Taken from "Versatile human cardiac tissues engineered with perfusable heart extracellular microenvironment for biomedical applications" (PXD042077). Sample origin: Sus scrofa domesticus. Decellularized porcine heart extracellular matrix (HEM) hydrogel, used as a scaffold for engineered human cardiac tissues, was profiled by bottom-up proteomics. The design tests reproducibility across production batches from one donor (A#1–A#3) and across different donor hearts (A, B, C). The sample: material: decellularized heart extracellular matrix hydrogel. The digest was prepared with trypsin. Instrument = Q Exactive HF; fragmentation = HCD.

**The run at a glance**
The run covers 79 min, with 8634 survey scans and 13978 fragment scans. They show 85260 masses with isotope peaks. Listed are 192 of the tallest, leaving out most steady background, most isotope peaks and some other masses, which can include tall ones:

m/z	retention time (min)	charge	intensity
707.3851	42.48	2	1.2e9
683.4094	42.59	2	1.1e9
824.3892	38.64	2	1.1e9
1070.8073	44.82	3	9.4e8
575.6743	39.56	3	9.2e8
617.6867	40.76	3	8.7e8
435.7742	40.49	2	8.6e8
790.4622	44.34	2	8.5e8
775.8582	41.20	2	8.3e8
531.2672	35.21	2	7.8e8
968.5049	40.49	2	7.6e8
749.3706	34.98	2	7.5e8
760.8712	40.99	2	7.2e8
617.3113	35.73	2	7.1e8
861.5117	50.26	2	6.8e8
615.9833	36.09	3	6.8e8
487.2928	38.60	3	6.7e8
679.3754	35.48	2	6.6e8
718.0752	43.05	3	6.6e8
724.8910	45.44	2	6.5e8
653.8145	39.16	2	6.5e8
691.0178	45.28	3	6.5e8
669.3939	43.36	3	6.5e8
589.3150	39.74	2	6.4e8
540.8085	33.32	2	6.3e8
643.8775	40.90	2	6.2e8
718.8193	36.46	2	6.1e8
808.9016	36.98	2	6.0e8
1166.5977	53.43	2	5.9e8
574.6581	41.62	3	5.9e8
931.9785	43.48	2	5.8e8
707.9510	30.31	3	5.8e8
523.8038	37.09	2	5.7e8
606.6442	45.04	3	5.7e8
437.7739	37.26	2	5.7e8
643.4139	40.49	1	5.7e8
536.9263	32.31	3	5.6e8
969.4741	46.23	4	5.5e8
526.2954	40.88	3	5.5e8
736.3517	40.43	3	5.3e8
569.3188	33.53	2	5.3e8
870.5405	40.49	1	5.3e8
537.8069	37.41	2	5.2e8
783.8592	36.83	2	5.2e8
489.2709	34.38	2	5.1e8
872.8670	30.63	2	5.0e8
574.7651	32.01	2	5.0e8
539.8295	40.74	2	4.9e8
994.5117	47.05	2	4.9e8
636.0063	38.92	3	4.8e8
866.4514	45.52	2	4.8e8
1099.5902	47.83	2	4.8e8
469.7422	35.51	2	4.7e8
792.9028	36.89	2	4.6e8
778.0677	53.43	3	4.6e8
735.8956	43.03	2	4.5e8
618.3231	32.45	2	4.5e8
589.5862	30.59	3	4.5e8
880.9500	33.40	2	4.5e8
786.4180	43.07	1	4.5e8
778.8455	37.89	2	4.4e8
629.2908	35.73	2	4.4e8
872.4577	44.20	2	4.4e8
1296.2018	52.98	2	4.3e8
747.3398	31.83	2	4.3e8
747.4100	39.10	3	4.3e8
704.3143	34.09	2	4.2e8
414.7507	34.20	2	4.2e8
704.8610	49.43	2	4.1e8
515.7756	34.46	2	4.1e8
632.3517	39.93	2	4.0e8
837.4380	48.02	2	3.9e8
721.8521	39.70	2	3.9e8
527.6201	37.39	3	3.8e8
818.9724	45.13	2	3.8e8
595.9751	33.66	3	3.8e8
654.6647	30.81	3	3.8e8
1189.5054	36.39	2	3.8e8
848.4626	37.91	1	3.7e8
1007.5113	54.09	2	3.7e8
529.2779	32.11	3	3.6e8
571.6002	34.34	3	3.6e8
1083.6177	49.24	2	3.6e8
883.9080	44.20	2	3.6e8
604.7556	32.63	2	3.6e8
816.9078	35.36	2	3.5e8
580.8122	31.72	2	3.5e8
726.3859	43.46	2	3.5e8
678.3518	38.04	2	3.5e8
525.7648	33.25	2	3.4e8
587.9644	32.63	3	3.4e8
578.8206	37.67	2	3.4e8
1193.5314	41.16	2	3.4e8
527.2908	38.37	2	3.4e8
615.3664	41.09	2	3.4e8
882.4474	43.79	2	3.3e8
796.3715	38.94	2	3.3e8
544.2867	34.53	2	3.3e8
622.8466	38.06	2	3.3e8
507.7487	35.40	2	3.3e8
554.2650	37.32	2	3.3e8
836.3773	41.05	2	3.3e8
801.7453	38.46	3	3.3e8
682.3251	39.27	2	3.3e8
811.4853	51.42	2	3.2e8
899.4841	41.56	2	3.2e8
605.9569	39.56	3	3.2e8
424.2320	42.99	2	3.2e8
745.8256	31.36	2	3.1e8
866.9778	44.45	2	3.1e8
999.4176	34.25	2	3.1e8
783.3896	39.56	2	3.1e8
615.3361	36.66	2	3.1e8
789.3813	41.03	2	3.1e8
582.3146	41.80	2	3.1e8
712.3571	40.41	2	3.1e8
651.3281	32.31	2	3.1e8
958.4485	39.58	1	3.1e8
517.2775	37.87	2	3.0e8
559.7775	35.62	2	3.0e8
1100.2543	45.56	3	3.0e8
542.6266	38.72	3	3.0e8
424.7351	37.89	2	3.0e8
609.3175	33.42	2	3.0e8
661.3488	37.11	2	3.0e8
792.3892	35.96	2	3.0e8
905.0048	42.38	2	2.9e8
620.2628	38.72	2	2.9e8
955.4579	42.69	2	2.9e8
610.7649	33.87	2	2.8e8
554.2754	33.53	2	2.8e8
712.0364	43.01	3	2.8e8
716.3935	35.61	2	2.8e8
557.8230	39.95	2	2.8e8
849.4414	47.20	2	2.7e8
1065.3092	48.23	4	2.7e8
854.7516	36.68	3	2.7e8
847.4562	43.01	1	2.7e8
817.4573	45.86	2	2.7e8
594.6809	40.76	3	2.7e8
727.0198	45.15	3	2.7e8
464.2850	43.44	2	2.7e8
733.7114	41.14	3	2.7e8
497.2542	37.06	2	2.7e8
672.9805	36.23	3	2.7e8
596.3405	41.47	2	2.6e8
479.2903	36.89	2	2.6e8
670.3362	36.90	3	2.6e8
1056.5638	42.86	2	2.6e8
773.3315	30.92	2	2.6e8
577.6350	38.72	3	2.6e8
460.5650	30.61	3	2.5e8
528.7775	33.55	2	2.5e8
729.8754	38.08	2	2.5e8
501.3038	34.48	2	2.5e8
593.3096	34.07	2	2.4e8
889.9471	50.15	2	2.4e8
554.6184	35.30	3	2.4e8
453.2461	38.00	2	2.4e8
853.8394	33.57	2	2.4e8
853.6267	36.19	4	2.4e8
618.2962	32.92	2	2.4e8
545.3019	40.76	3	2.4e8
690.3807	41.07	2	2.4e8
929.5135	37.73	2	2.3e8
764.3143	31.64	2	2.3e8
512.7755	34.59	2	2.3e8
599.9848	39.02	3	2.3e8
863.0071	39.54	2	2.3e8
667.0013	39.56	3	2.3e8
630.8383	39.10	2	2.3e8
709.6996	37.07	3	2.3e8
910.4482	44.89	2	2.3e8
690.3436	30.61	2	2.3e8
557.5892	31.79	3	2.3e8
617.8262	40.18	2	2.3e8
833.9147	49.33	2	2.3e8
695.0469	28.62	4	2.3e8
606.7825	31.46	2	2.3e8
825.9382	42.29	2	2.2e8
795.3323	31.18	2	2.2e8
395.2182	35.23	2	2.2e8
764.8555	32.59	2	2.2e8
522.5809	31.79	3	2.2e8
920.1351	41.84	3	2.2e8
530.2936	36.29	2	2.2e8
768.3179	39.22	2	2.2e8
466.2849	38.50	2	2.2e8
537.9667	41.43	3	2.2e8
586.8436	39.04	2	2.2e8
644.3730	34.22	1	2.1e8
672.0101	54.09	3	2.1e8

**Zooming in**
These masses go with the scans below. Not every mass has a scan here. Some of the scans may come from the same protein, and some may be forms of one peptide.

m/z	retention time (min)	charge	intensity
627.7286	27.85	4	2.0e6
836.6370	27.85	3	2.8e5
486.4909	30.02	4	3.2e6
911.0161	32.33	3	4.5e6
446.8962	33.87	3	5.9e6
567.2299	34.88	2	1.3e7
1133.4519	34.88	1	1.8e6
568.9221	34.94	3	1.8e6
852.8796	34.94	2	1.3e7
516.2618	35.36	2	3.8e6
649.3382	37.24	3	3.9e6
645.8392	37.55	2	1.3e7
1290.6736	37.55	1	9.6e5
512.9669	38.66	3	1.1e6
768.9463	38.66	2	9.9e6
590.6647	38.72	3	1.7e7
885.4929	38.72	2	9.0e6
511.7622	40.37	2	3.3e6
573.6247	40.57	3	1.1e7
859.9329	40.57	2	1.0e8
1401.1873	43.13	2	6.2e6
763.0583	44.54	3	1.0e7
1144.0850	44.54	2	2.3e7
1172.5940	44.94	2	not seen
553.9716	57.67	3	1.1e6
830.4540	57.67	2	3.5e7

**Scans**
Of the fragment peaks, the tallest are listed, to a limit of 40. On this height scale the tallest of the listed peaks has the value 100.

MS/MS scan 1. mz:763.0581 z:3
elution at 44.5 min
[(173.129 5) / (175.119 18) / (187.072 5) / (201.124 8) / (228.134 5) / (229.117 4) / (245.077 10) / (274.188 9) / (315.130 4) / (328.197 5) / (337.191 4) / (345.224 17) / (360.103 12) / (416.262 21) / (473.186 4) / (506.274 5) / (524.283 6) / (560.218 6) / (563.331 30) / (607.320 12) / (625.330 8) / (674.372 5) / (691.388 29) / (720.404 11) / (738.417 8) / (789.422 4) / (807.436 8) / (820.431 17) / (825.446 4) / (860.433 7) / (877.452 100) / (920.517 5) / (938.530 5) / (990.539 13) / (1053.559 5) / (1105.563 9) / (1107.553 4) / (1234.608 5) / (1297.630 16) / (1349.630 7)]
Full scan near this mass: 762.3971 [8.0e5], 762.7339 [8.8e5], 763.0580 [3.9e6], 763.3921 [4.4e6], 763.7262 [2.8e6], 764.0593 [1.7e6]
Possible peptides:
1. LGGAGPATLSIDEDIGEQFAAVR [firm, 99%]
Source protein: Laminin subunit alpha-5 (A0A480MW82)
Ions assigned: y1 (175.12), y2 (274.19), y3 (345.22), y4 (416.26), y5 (563.33), y6 (691.39), y7 (820.43), y8 (877.45), y9 (990.54), y10 (1105.56), y11 (1234.61), y12 (1349.63), b3 (228.13), b7 (524.28), b8 (625.33), b9 (738.42), b10 (825.45), b11 (938.53), b12 (1053.56), b14 (1297.63), y3-NH3 (328.20), y8-NH3 (860.43), b7-H2O (506.27), b8-H2O (607.32), b9-H2O (720.40), b10-H2O (807.44), b11-H2O (920.52), int. LS-CO (173.13), int. GE (187.07), int. LS (201.12), int. ID (229.12), int. DE (245.08), int. GEQ (315.13), int. DED (360.10), int. IDED (473.19)

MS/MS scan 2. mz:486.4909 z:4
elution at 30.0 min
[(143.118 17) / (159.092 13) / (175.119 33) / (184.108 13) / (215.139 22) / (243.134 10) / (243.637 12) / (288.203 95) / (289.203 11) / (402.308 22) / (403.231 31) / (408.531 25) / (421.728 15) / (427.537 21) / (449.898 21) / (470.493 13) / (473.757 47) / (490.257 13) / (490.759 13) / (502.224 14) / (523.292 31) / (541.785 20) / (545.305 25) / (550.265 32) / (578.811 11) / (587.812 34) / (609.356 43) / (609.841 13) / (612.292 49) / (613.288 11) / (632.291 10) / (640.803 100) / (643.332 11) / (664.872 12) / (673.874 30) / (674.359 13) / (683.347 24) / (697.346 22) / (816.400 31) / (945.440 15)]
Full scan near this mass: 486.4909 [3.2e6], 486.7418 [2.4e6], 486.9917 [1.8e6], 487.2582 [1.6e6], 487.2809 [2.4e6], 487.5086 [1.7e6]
Possible peptides:
1. TRDELARHEDGLM[Oxidation]DLR [firm, 99%]
Source protein: Laminin subunit alpha-5 (A0A480MW82)
Ions assigned: y1 (175.12), y2 (288.20), y3 (403.23), y4 (550.27), b4 (502.22), b7^2 (421.73), b8^2 (490.26), b10^2 (612.29), b10^3 (408.53), b11^2 (640.80), b11^3 (427.54), b12^2 (697.35), b11-NH3^2 (632.29), p-CH4SO^4 (470.49), int. EL-CO (215.14), int. EL (243.13), b8^2+i (490.76)

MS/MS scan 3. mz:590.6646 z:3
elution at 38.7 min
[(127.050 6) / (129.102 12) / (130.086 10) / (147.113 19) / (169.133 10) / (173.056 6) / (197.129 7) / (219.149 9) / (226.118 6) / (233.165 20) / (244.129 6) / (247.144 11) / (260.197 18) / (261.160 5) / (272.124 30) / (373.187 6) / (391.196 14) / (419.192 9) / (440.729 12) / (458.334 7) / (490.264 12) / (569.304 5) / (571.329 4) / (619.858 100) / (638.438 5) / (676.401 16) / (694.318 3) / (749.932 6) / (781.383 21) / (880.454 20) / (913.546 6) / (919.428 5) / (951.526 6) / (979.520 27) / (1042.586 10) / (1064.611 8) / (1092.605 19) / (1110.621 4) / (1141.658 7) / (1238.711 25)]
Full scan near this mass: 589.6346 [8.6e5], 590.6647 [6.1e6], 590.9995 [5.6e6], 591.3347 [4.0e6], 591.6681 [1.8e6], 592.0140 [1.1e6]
Possible peptides:
1. GDVFIPVESRPDVVLK [firm, 99%]
Source protein: Laminin subunit alpha-5 (A0A480MW82)
Ions assigned: y1 (147.11), y2 (260.20), y4 (458.33), y8 (913.55), y9 (1042.59), y10 (1141.66), y10^2 (571.33), y11 (1238.71), y11^2 (619.86), y12^2 (676.40), y13^2 (749.93), b2 (173.06), b3 (272.12), b4 (419.19), y1-H2O (129.10), y1-NH3 (130.09), a3 (244.13), a4 (391.20), int. PV-CO (169.13), int. PV (197.13), int. VF-CO (219.15), int. FI-CO (233.17), int. VF (247.14), int. FI (261.16), int. PVESR (569.30)

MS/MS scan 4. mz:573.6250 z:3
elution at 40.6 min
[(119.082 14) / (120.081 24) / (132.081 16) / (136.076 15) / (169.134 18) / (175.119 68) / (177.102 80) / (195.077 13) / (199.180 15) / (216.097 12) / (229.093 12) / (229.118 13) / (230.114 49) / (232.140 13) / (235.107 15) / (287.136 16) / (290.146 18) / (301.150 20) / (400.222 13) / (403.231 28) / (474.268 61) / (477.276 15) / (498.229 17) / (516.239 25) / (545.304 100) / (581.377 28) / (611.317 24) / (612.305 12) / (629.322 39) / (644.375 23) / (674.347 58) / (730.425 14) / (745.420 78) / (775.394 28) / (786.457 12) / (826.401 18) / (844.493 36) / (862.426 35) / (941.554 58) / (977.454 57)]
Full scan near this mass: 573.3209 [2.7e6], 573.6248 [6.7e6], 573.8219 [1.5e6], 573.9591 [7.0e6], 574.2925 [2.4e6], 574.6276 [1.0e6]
Possible peptides:
1. TQASQLLDSTEAALDR [firm, 99%]
Source protein: Laminin subunit alpha-5 (A0A480MW82)
Ions assigned: y1 (175.12), y2 (290.15), y3 (403.23), y4 (474.27), y5 (545.30), y6 (674.35), y7 (775.39), y8 (862.43), y9 (977.45), b2 (230.11), b3 (301.15), b5 (516.24), b6 (629.32), b5-H2O (498.23), b6-H2O (611.32), int. SQ (216.10), int. LD (229.12), int. QAS (287.14), int. ASQL (400.22)

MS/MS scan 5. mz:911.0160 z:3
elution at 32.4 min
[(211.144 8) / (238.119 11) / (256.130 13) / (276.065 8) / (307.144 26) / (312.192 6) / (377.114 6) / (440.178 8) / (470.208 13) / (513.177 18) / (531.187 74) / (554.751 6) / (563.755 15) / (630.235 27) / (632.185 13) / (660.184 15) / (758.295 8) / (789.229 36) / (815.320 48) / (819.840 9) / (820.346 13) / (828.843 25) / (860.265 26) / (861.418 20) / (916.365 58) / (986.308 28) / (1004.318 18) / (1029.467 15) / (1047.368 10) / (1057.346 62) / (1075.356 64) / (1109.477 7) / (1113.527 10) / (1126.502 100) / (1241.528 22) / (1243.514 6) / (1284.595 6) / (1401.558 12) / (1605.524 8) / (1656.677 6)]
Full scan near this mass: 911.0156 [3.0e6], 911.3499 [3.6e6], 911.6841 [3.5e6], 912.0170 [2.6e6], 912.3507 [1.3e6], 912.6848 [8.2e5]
Possible peptides:
1. SC[Carbamidomethyl]DC[Carbamidomethyl]HEAGSAPGTC[Carbamidomethyl]DPLTGQC[Carbamidomethyl]YC[Carbamidomethyl]K [firm, 99%]
Source protein: Laminin subunit alpha-5 (A0A480MW82)
Ions assigned: y2 (307.14), y3 (470.21), y4 (630.24), y5 (758.30), y6 (815.32), y7 (916.37), y9 (1126.50), y9^2 (563.76), y10 (1241.53), y11 (1401.56), y14 (1656.68), y14^2 (828.84), b5 (660.18), b6 (789.23), b7 (860.27), b9 (1004.32), b10 (1075.36), b15 (1605.52), y9-NH3 (1109.48), y9-H2O^2 (554.75), y14-H2O^2 (819.84), b9-H2O (986.31), b10-H2O (1057.35), a10 (1047.37), int. PL (211.14), int. SAP-H2O (238.12), int. SAP (256.13), int. C[Carbamidomethyl]D (276.07), int. PLT (312.19), int. TC[Carbamidomethyl]D (377.11), int. PGTC[Carbamidomethyl]D (531.19), y14-H2O^2+i (820.35)

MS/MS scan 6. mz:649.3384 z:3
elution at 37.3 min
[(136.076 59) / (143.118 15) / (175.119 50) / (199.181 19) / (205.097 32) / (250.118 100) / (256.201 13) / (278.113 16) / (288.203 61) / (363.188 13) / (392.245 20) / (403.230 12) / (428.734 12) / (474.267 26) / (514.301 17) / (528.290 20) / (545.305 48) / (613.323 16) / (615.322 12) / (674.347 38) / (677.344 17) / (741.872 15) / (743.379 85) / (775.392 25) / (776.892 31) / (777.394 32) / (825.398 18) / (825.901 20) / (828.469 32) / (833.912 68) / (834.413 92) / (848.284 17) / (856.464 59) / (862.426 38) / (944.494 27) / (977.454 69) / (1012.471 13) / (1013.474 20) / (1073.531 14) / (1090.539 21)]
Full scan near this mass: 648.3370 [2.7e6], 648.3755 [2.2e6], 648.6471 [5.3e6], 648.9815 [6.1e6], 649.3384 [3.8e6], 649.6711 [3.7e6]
Against scan 4, the neutral mass is about 227.14 Da heavier. Shared peaks include that scan's y1, y3, y4, y5, y6, y7, y8 and y9. Moved by the same mass: that scan's b3 to 528.29 (b5 here), b5 to 743.38 (b7 here), b6 to 856.46 (b8 here).
Possible peptides:
1. ARTQASQLLDSTEAALDR [firm, 98%]
Source protein: Laminin subunit alpha-5 (A0A480MW82)
Ions assigned: y1 (175.12), y3 (403.23), y4 (474.27), y5 (545.31), y6 (674.35), y7 (775.39), y8 (862.43), y9 (977.45), y10 (1090.54), b5 (528.29), b6 (615.32), b7 (743.38), b8 (856.46), b8^2 (428.73), b7-H2O^2 (363.19), a8 (828.47)

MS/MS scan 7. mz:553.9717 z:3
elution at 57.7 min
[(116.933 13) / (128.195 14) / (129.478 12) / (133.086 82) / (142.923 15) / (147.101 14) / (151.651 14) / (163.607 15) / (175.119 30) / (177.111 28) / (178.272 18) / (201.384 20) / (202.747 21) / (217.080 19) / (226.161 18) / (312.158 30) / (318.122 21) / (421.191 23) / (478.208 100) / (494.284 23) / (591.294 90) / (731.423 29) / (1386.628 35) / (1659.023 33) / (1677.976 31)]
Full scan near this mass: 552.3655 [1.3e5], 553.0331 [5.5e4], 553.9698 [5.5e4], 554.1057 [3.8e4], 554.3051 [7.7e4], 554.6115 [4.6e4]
Possible peptides:
1. DTLALLSELLLGMDR [good, 90%]
Source protein: Laminin subunit alpha-5 (A0A480MW82)
Ions assigned: y1 (175.12), y3 (421.19), y4 (478.21), y5 (591.29), b2 (217.08), b3-H2O (312.16)

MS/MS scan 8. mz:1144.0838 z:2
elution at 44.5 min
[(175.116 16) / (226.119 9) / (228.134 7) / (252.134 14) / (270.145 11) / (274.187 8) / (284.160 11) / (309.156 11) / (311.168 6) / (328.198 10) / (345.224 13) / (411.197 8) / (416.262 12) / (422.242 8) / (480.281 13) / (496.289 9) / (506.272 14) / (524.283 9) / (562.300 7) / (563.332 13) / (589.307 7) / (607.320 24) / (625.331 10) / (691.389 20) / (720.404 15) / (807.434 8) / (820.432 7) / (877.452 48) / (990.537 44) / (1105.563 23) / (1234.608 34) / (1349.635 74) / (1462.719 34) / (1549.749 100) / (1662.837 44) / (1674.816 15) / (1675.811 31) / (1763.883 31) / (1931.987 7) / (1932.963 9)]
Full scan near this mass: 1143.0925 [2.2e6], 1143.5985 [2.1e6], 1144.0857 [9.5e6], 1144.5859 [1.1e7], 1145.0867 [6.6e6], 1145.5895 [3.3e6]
The same neutral mass as scan 1, in a different charge state and at about the same time. The peaks in common include that scan's y5, y6, y7, y8, y9, y10, y11 and y12.
Possible peptides:
1. LGGAGPATLSIDEDIGEQFAAVR [firm, 99%]
Source protein: Laminin subunit alpha-5 (A0A480MW82)
Ions assigned: y2 (274.19), y3 (345.22), y4 (416.26), y5 (563.33), y6 (691.39), y7 (820.43), y8 (877.45), y9 (990.54), y10 (1105.56), y11 (1234.61), y12 (1349.64), y13 (1462.72), y14 (1549.75), y15 (1662.84), y16 (1763.88), y18 (1931.99), b3 (228.13), b7 (524.28), b8 (625.33), y3-NH3 (328.20), b7-H2O (506.27), b8-H2O (607.32), b9-H2O (720.40), b10-H2O (807.43), a7 (496.29), int. AGP (226.12), int. PAT-H2O (252.13), int. PAT (270.15)

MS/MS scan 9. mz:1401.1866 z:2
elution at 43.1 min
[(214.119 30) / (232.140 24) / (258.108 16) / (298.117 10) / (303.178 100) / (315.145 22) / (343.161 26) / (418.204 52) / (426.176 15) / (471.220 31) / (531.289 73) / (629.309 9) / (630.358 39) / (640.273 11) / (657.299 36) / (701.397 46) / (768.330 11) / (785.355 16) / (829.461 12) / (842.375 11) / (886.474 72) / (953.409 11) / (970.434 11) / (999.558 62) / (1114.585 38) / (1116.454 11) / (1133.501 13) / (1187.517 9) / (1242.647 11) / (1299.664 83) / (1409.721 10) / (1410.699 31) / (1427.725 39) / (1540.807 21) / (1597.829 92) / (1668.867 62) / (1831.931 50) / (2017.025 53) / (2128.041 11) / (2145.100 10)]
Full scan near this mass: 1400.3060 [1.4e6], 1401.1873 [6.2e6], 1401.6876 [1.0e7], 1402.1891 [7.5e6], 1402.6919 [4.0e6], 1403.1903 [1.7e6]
Possible peptides:
1. NVEQWQGQYAGLQGQDLGQAVLDAGR [firm, 99%]
Source protein: Laminin subunit alpha-5 (A0A480MW82)
Ions assigned: y2 (232.14), y3 (303.18), y4 (418.20), y5 (531.29), y6 (630.36), y7 (701.40), y9 (886.47), y10 (999.56), y11 (1114.59), y12 (1242.65), y13 (1299.66), y14 (1427.73), y15 (1540.81), y16 (1597.83), y17 (1668.87), y18 (1831.93), y20 (2017.03), b2 (214.12), b3 (343.16), b4 (471.22), b5 (657.30), b6 (785.36), b7 (842.38), b8 (970.43), b9 (1133.50), y14-H2O (1409.72), y14-NH3 (1410.70), y21-NH3 (2128.04), b5-NH3 (640.27), b6-NH3 (768.33), b8-NH3 (953.41), b10-NH3 (1187.52), a5 (629.31), int. EQ (258.11), int. QW (315.15)

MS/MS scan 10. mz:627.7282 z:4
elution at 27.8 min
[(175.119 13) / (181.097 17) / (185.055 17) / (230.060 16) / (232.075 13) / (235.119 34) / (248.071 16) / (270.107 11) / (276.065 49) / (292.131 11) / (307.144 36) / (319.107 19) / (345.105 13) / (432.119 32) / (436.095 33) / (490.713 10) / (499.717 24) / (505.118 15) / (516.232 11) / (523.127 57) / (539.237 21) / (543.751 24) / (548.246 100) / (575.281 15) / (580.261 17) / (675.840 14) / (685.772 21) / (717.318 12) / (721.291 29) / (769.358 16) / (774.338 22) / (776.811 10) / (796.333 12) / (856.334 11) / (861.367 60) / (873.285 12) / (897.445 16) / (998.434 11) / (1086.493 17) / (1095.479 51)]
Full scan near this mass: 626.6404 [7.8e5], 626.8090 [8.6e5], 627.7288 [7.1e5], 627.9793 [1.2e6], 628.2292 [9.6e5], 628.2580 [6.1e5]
Possible peptides:
1. C[Carbamidomethyl]DC[Carbamidomethyl]SPC[Carbamidomethyl]GTEAC[Carbamidomethyl]DPHSGHC[Carbamidomethyl]LC[Carbamidomethyl]K [firm, 99%]
Source protein: Laminin subunit alpha-5 (A0A480MW82)
Ions assigned: y2 (307.14), y4 (580.26), y5 (717.32), y6 (774.34), y7 (861.37), y8 (998.43), y8^2 (499.72), y9 (1095.48), y9^2 (548.25), y11^2 (685.77), y12^2 (721.29), b2 (276.07), b3 (436.10), b4 (523.13), y8-H2O^2 (490.71), y9-H2O^2 (539.24), y13-H2O^2 (776.81), y15-NH3^2 (856.33), b4-H2O (505.12), a2 (248.07), int. AC[Carbamidomethyl] (232.08), int. PH (235.12), int. C[Carbamidomethyl]GT (319.11), int. PHSGH (516.23)

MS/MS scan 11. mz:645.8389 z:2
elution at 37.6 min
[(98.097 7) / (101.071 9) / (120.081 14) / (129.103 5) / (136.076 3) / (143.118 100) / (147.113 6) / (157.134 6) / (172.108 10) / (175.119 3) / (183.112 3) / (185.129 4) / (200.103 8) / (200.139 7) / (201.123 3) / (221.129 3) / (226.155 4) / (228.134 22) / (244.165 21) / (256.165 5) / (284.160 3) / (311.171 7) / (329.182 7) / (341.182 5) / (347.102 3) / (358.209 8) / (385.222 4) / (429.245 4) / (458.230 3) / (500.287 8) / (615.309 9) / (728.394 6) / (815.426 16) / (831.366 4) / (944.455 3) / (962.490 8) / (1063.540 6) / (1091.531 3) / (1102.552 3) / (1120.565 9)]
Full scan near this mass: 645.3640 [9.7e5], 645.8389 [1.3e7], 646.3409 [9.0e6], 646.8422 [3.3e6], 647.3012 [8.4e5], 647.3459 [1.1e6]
Possible peptides:
1. [Carbamidomethyl]-LGTFSLDAANPK [good, 85%]
Source protein: Laminin subunit alpha-5 (A0A480MW82)
Ions assigned: y1 (147.11), y2 (244.17), y3 (358.21), y4 (429.25), y5 (500.29), y6 (615.31), y7 (728.39), y8 (815.43), y9 (962.49), y10 (1063.54), y11 (1120.57), b2 (228.13), b3 (329.18), y1-H2O (129.10), y2-H2O (226.16), y3-NH3 (341.18), y11-H2O (1102.55), b3-H2O (311.17), a1 (143.12), a2 (200.14), int. SL-H2O (183.11), int. SL (201.12), immonium F (120.08)

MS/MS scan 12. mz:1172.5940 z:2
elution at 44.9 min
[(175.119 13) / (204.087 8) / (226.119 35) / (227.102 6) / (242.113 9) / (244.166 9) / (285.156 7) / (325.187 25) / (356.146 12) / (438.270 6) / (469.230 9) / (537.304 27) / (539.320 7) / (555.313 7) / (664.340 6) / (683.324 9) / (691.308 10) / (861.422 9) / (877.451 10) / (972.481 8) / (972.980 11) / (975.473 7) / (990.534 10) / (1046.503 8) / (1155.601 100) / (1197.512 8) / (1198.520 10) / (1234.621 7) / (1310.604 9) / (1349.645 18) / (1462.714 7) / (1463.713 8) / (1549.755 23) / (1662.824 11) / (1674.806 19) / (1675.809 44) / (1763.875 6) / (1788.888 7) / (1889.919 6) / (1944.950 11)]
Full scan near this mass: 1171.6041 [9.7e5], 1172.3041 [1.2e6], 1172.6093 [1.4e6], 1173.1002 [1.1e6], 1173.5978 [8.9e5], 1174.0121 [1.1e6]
Possible peptides:
1. [Carbamidomethyl]-LGGAGPATLSIDEDIGEQFAAVR [speculative, 30%]
Source protein: Laminin subunit alpha-5 (A0A480MW82), if the peptide is right
Ions assigned: y1 (175.12), y8 (877.45), y9 (990.53), y11 (1234.62), y12 (1349.65), y13 (1462.71), y14 (1549.76), y15 (1662.82), y16 (1763.88), b3 (285.16), b8-H2O (664.34), int. AGP (226.12), y13+i (1463.71)

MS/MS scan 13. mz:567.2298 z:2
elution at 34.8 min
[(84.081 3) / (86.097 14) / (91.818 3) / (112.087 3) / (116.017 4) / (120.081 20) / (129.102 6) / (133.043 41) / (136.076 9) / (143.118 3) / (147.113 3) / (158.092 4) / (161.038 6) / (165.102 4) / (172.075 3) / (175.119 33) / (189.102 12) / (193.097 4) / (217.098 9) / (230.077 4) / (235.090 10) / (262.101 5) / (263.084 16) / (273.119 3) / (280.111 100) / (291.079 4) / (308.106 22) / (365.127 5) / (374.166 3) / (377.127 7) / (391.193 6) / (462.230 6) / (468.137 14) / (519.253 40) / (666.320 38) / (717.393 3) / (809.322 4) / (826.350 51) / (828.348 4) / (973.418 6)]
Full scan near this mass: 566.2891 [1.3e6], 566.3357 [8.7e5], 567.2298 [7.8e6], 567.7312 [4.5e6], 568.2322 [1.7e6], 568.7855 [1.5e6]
Possible peptides:
1. C[Carbamidomethyl]FC[Carbamidomethyl]FGATDR [firm, 99%]
Source protein: Laminin subunit alpha-5 (A0A480MW82)
Ions assigned: y1 (175.12), y3 (391.19), y4 (462.23), y5 (519.25), y6 (666.32), y7 (826.35), y8 (973.42), b2 (308.11), b3 (468.14), y1-NH3 (158.09), y2-NH3 (273.12), y3-NH3 (374.17), y7-NH3 (809.32), a1 (133.04), a2 (280.11), int. C[Carbamidomethyl]FG (365.13), immonium R-NH3 (112.09), immonium F (120.08)

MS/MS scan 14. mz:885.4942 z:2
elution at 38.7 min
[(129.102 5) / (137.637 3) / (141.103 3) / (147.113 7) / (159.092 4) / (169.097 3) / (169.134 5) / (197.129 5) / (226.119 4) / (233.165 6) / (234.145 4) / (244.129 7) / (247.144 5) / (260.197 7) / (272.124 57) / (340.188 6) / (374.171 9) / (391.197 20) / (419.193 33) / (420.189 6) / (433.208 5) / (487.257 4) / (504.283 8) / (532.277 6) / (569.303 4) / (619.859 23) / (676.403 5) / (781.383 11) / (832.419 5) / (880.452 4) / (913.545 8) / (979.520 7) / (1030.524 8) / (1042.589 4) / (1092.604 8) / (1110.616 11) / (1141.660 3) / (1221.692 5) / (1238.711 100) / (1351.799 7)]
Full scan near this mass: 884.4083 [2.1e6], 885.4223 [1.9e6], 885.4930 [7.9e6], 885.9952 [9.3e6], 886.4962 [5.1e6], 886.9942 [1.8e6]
The same neutral mass as scan 3, in a different charge state and at about the same time. Recurring here: scan 3's y1, y2, y8, y9, y10, y11, y11^2 and y12^2.
Possible peptides:
1. GDVFIPVESRPDVVLK [firm, 99%]
Source protein: Laminin subunit alpha-5 (A0A480MW82)
Ions assigned: y1 (147.11), y2 (260.20), y8 (913.55), y9 (1042.59), y10 (1141.66), y11 (1238.71), y11^2 (619.86), y12 (1351.80), y12^2 (676.40), b3 (272.12), b4 (419.19), b5 (532.28), y1-H2O (129.10), y11-NH3 (1221.69), a3 (244.13), a4 (391.20), a5 (504.28), int. PV-CO (169.13), int. PV (197.13), int. VF (247.14), int. PVESR (569.30)

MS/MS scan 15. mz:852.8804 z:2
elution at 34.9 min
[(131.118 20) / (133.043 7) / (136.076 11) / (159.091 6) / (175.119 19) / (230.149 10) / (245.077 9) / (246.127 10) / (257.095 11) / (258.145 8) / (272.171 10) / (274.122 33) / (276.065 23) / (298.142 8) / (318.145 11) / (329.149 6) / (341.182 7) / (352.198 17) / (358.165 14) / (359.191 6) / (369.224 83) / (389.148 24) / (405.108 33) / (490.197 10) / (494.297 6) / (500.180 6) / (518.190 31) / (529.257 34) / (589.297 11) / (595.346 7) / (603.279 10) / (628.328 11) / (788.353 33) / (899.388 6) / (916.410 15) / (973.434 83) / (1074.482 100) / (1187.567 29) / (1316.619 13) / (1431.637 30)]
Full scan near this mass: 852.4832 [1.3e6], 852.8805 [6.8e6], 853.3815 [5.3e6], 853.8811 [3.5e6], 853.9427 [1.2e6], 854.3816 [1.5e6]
Possible peptides:
1. LC[Carbamidomethyl]DELTGQC[Carbamidomethyl]VC[Carbamidomethyl]PPR [firm, 99%]
Source protein: Laminin subunit alpha-5 (A0A480MW82)
Ions assigned: y1 (175.12), y2 (272.17), y3 (369.22), y4 (529.26), y5 (628.33), y6 (788.35), y7 (916.41), y8 (973.43), y9 (1074.48), y10 (1187.57), y11 (1316.62), y12 (1431.64), b2 (274.12), b3 (389.15), b4 (518.19), y3-NH3 (352.20), b4-H2O (500.18), b8-H2O (899.39), a2 (246.13), a4 (490.20), int. DE (245.08), int. C[Carbamidomethyl]D (276.07), int. C[Carbamidomethyl]DE (405.11), immonium C(cam) (133.04)

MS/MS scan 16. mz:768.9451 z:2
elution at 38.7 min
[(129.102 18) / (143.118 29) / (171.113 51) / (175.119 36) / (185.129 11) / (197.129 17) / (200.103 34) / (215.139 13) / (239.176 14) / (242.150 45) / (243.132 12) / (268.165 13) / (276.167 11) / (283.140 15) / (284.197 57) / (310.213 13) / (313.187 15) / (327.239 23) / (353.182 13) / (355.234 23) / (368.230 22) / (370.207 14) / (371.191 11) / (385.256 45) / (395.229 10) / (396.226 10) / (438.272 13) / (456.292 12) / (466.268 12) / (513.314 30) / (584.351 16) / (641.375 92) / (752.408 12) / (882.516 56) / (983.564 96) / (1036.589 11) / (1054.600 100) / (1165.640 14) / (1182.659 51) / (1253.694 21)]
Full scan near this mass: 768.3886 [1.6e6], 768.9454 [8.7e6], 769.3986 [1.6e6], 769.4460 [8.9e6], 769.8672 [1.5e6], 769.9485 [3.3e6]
Possible peptides:
1. LGLAQATLQGAGAPLR [firm, 99%]
Source protein: Laminin subunit alpha-5 (A0A480MW82)
Ions assigned: y1 (175.12), y3 (385.26), y4 (456.29), y5 (513.31), y6 (584.35), y7 (641.38), y9 (882.52), y10 (983.56), y11 (1054.60), y12 (1182.66), y13 (1253.69), b2 (171.11), b3 (284.20), b4 (355.23), y3-NH3 (368.23), y8-NH3 (752.41), y11-H2O (1036.59), y12-NH3 (1165.64), b5-NH3 (466.27), a2 (143.12), a4 (327.24), int. LA (185.13), int. TL-H2O (197.13), int. AQ (200.10), int. TL (215.14), int. LQ (242.15), int. LAQ (313.19), int. GLAQ (370.21)

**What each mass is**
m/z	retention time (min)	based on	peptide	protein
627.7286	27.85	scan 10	C[Carbamidomethyl]DC[Carbamidomethyl]SPC[Carbamidomethyl]GTEAC[Carbamidomethyl]DPHSGHC[Carbamidomethyl]LC[Carbamidomethyl]K	Laminin subunit alpha-5 (A0A480MW82)
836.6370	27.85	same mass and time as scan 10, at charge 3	C[Carbamidomethyl]DC[Carbamidomethyl]SPC[Carbamidomethyl]GTEAC[Carbamidomethyl]DPHSGHC[Carbamidomethyl]LC[Carbamidomethyl]K	Laminin subunit alpha-5 (A0A480MW82)
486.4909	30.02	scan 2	TRDELARHEDGLM[Oxidation]DLR	Laminin subunit alpha-5 (A0A480MW82)
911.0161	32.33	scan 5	SC[Carbamidomethyl]DC[Carbamidomethyl]HEAGSAPGTC[Carbamidomethyl]DPLTGQC[Carbamidomethyl]YC[Carbamidomethyl]K	Laminin subunit alpha-5 (A0A480MW82)
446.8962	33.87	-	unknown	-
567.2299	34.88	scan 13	C[Carbamidomethyl]FC[Carbamidomethyl]FGATDR	Laminin subunit alpha-5 (A0A480MW82)
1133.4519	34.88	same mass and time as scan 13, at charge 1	C[Carbamidomethyl]FC[Carbamidomethyl]FGATDR	Laminin subunit alpha-5 (A0A480MW82)
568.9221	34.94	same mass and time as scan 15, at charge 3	LC[Carbamidomethyl]DELTGQC[Carbamidomethyl]VC[Carbamidomethyl]PPR	Laminin subunit alpha-5 (A0A480MW82)
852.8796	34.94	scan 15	LC[Carbamidomethyl]DELTGQC[Carbamidomethyl]VC[Carbamidomethyl]PPR	Laminin subunit alpha-5 (A0A480MW82)
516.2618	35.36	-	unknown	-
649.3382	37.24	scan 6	ARTQASQLLDSTEAALDR	Laminin subunit alpha-5 (A0A480MW82)
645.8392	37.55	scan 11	[Carbamidomethyl]-LGTFSLDAANPK	Laminin subunit alpha-5 (A0A480MW82)
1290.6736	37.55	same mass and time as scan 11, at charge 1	[Carbamidomethyl]-LGTFSLDAANPK	Laminin subunit alpha-5 (A0A480MW82)
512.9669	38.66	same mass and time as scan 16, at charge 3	LGLAQATLQGAGAPLR	Laminin subunit alpha-5 (A0A480MW82)
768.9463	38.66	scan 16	LGLAQATLQGAGAPLR	Laminin subunit alpha-5 (A0A480MW82)
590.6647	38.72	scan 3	GDVFIPVESRPDVVLK	Laminin subunit alpha-5 (A0A480MW82)
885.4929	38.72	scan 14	GDVFIPVESRPDVVLK	Laminin subunit alpha-5 (A0A480MW82)
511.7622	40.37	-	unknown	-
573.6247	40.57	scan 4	TQASQLLDSTEAALDR	Laminin subunit alpha-5 (A0A480MW82)
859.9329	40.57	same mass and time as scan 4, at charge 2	TQASQLLDSTEAALDR	Laminin subunit alpha-5 (A0A480MW82)
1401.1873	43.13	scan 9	NVEQWQGQYAGLQGQDLGQAVLDAGR	Laminin subunit alpha-5 (A0A480MW82)
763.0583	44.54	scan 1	LGGAGPATLSIDEDIGEQFAAVR	Laminin subunit alpha-5 (A0A480MW82)
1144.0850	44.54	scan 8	LGGAGPATLSIDEDIGEQFAAVR	Laminin subunit alpha-5 (A0A480MW82)
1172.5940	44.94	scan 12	[Carbamidomethyl]-LGGAGPATLSIDEDIGEQFAAVR (only a guess)	Laminin subunit alpha-5 (A0A480MW82), if the peptide is right
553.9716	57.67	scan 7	DTLALLSELLLGMDR	Laminin subunit alpha-5 (A0A480MW82)
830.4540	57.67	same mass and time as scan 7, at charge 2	DTLALLSELLLGMDR	Laminin subunit alpha-5 (A0A480MW82)

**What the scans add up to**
- Scans 1, 2, 3, 4, 5, 6, 7, 8, 9, 10, 11, 13, 14, 15 and 16: 13 peptides of Laminin subunit alpha-5 (A0A480MW82). These scans cover residues 1487-1500, 1573-1596, 1609-1620, 1625-1633, 1716-1731, 2017-2037, 2252-2269, 2365-2380, 2430-2444, 2578-2593, 2651-2676 and 2805-2827 of its 3695 residues. Scan 12 may belong here too.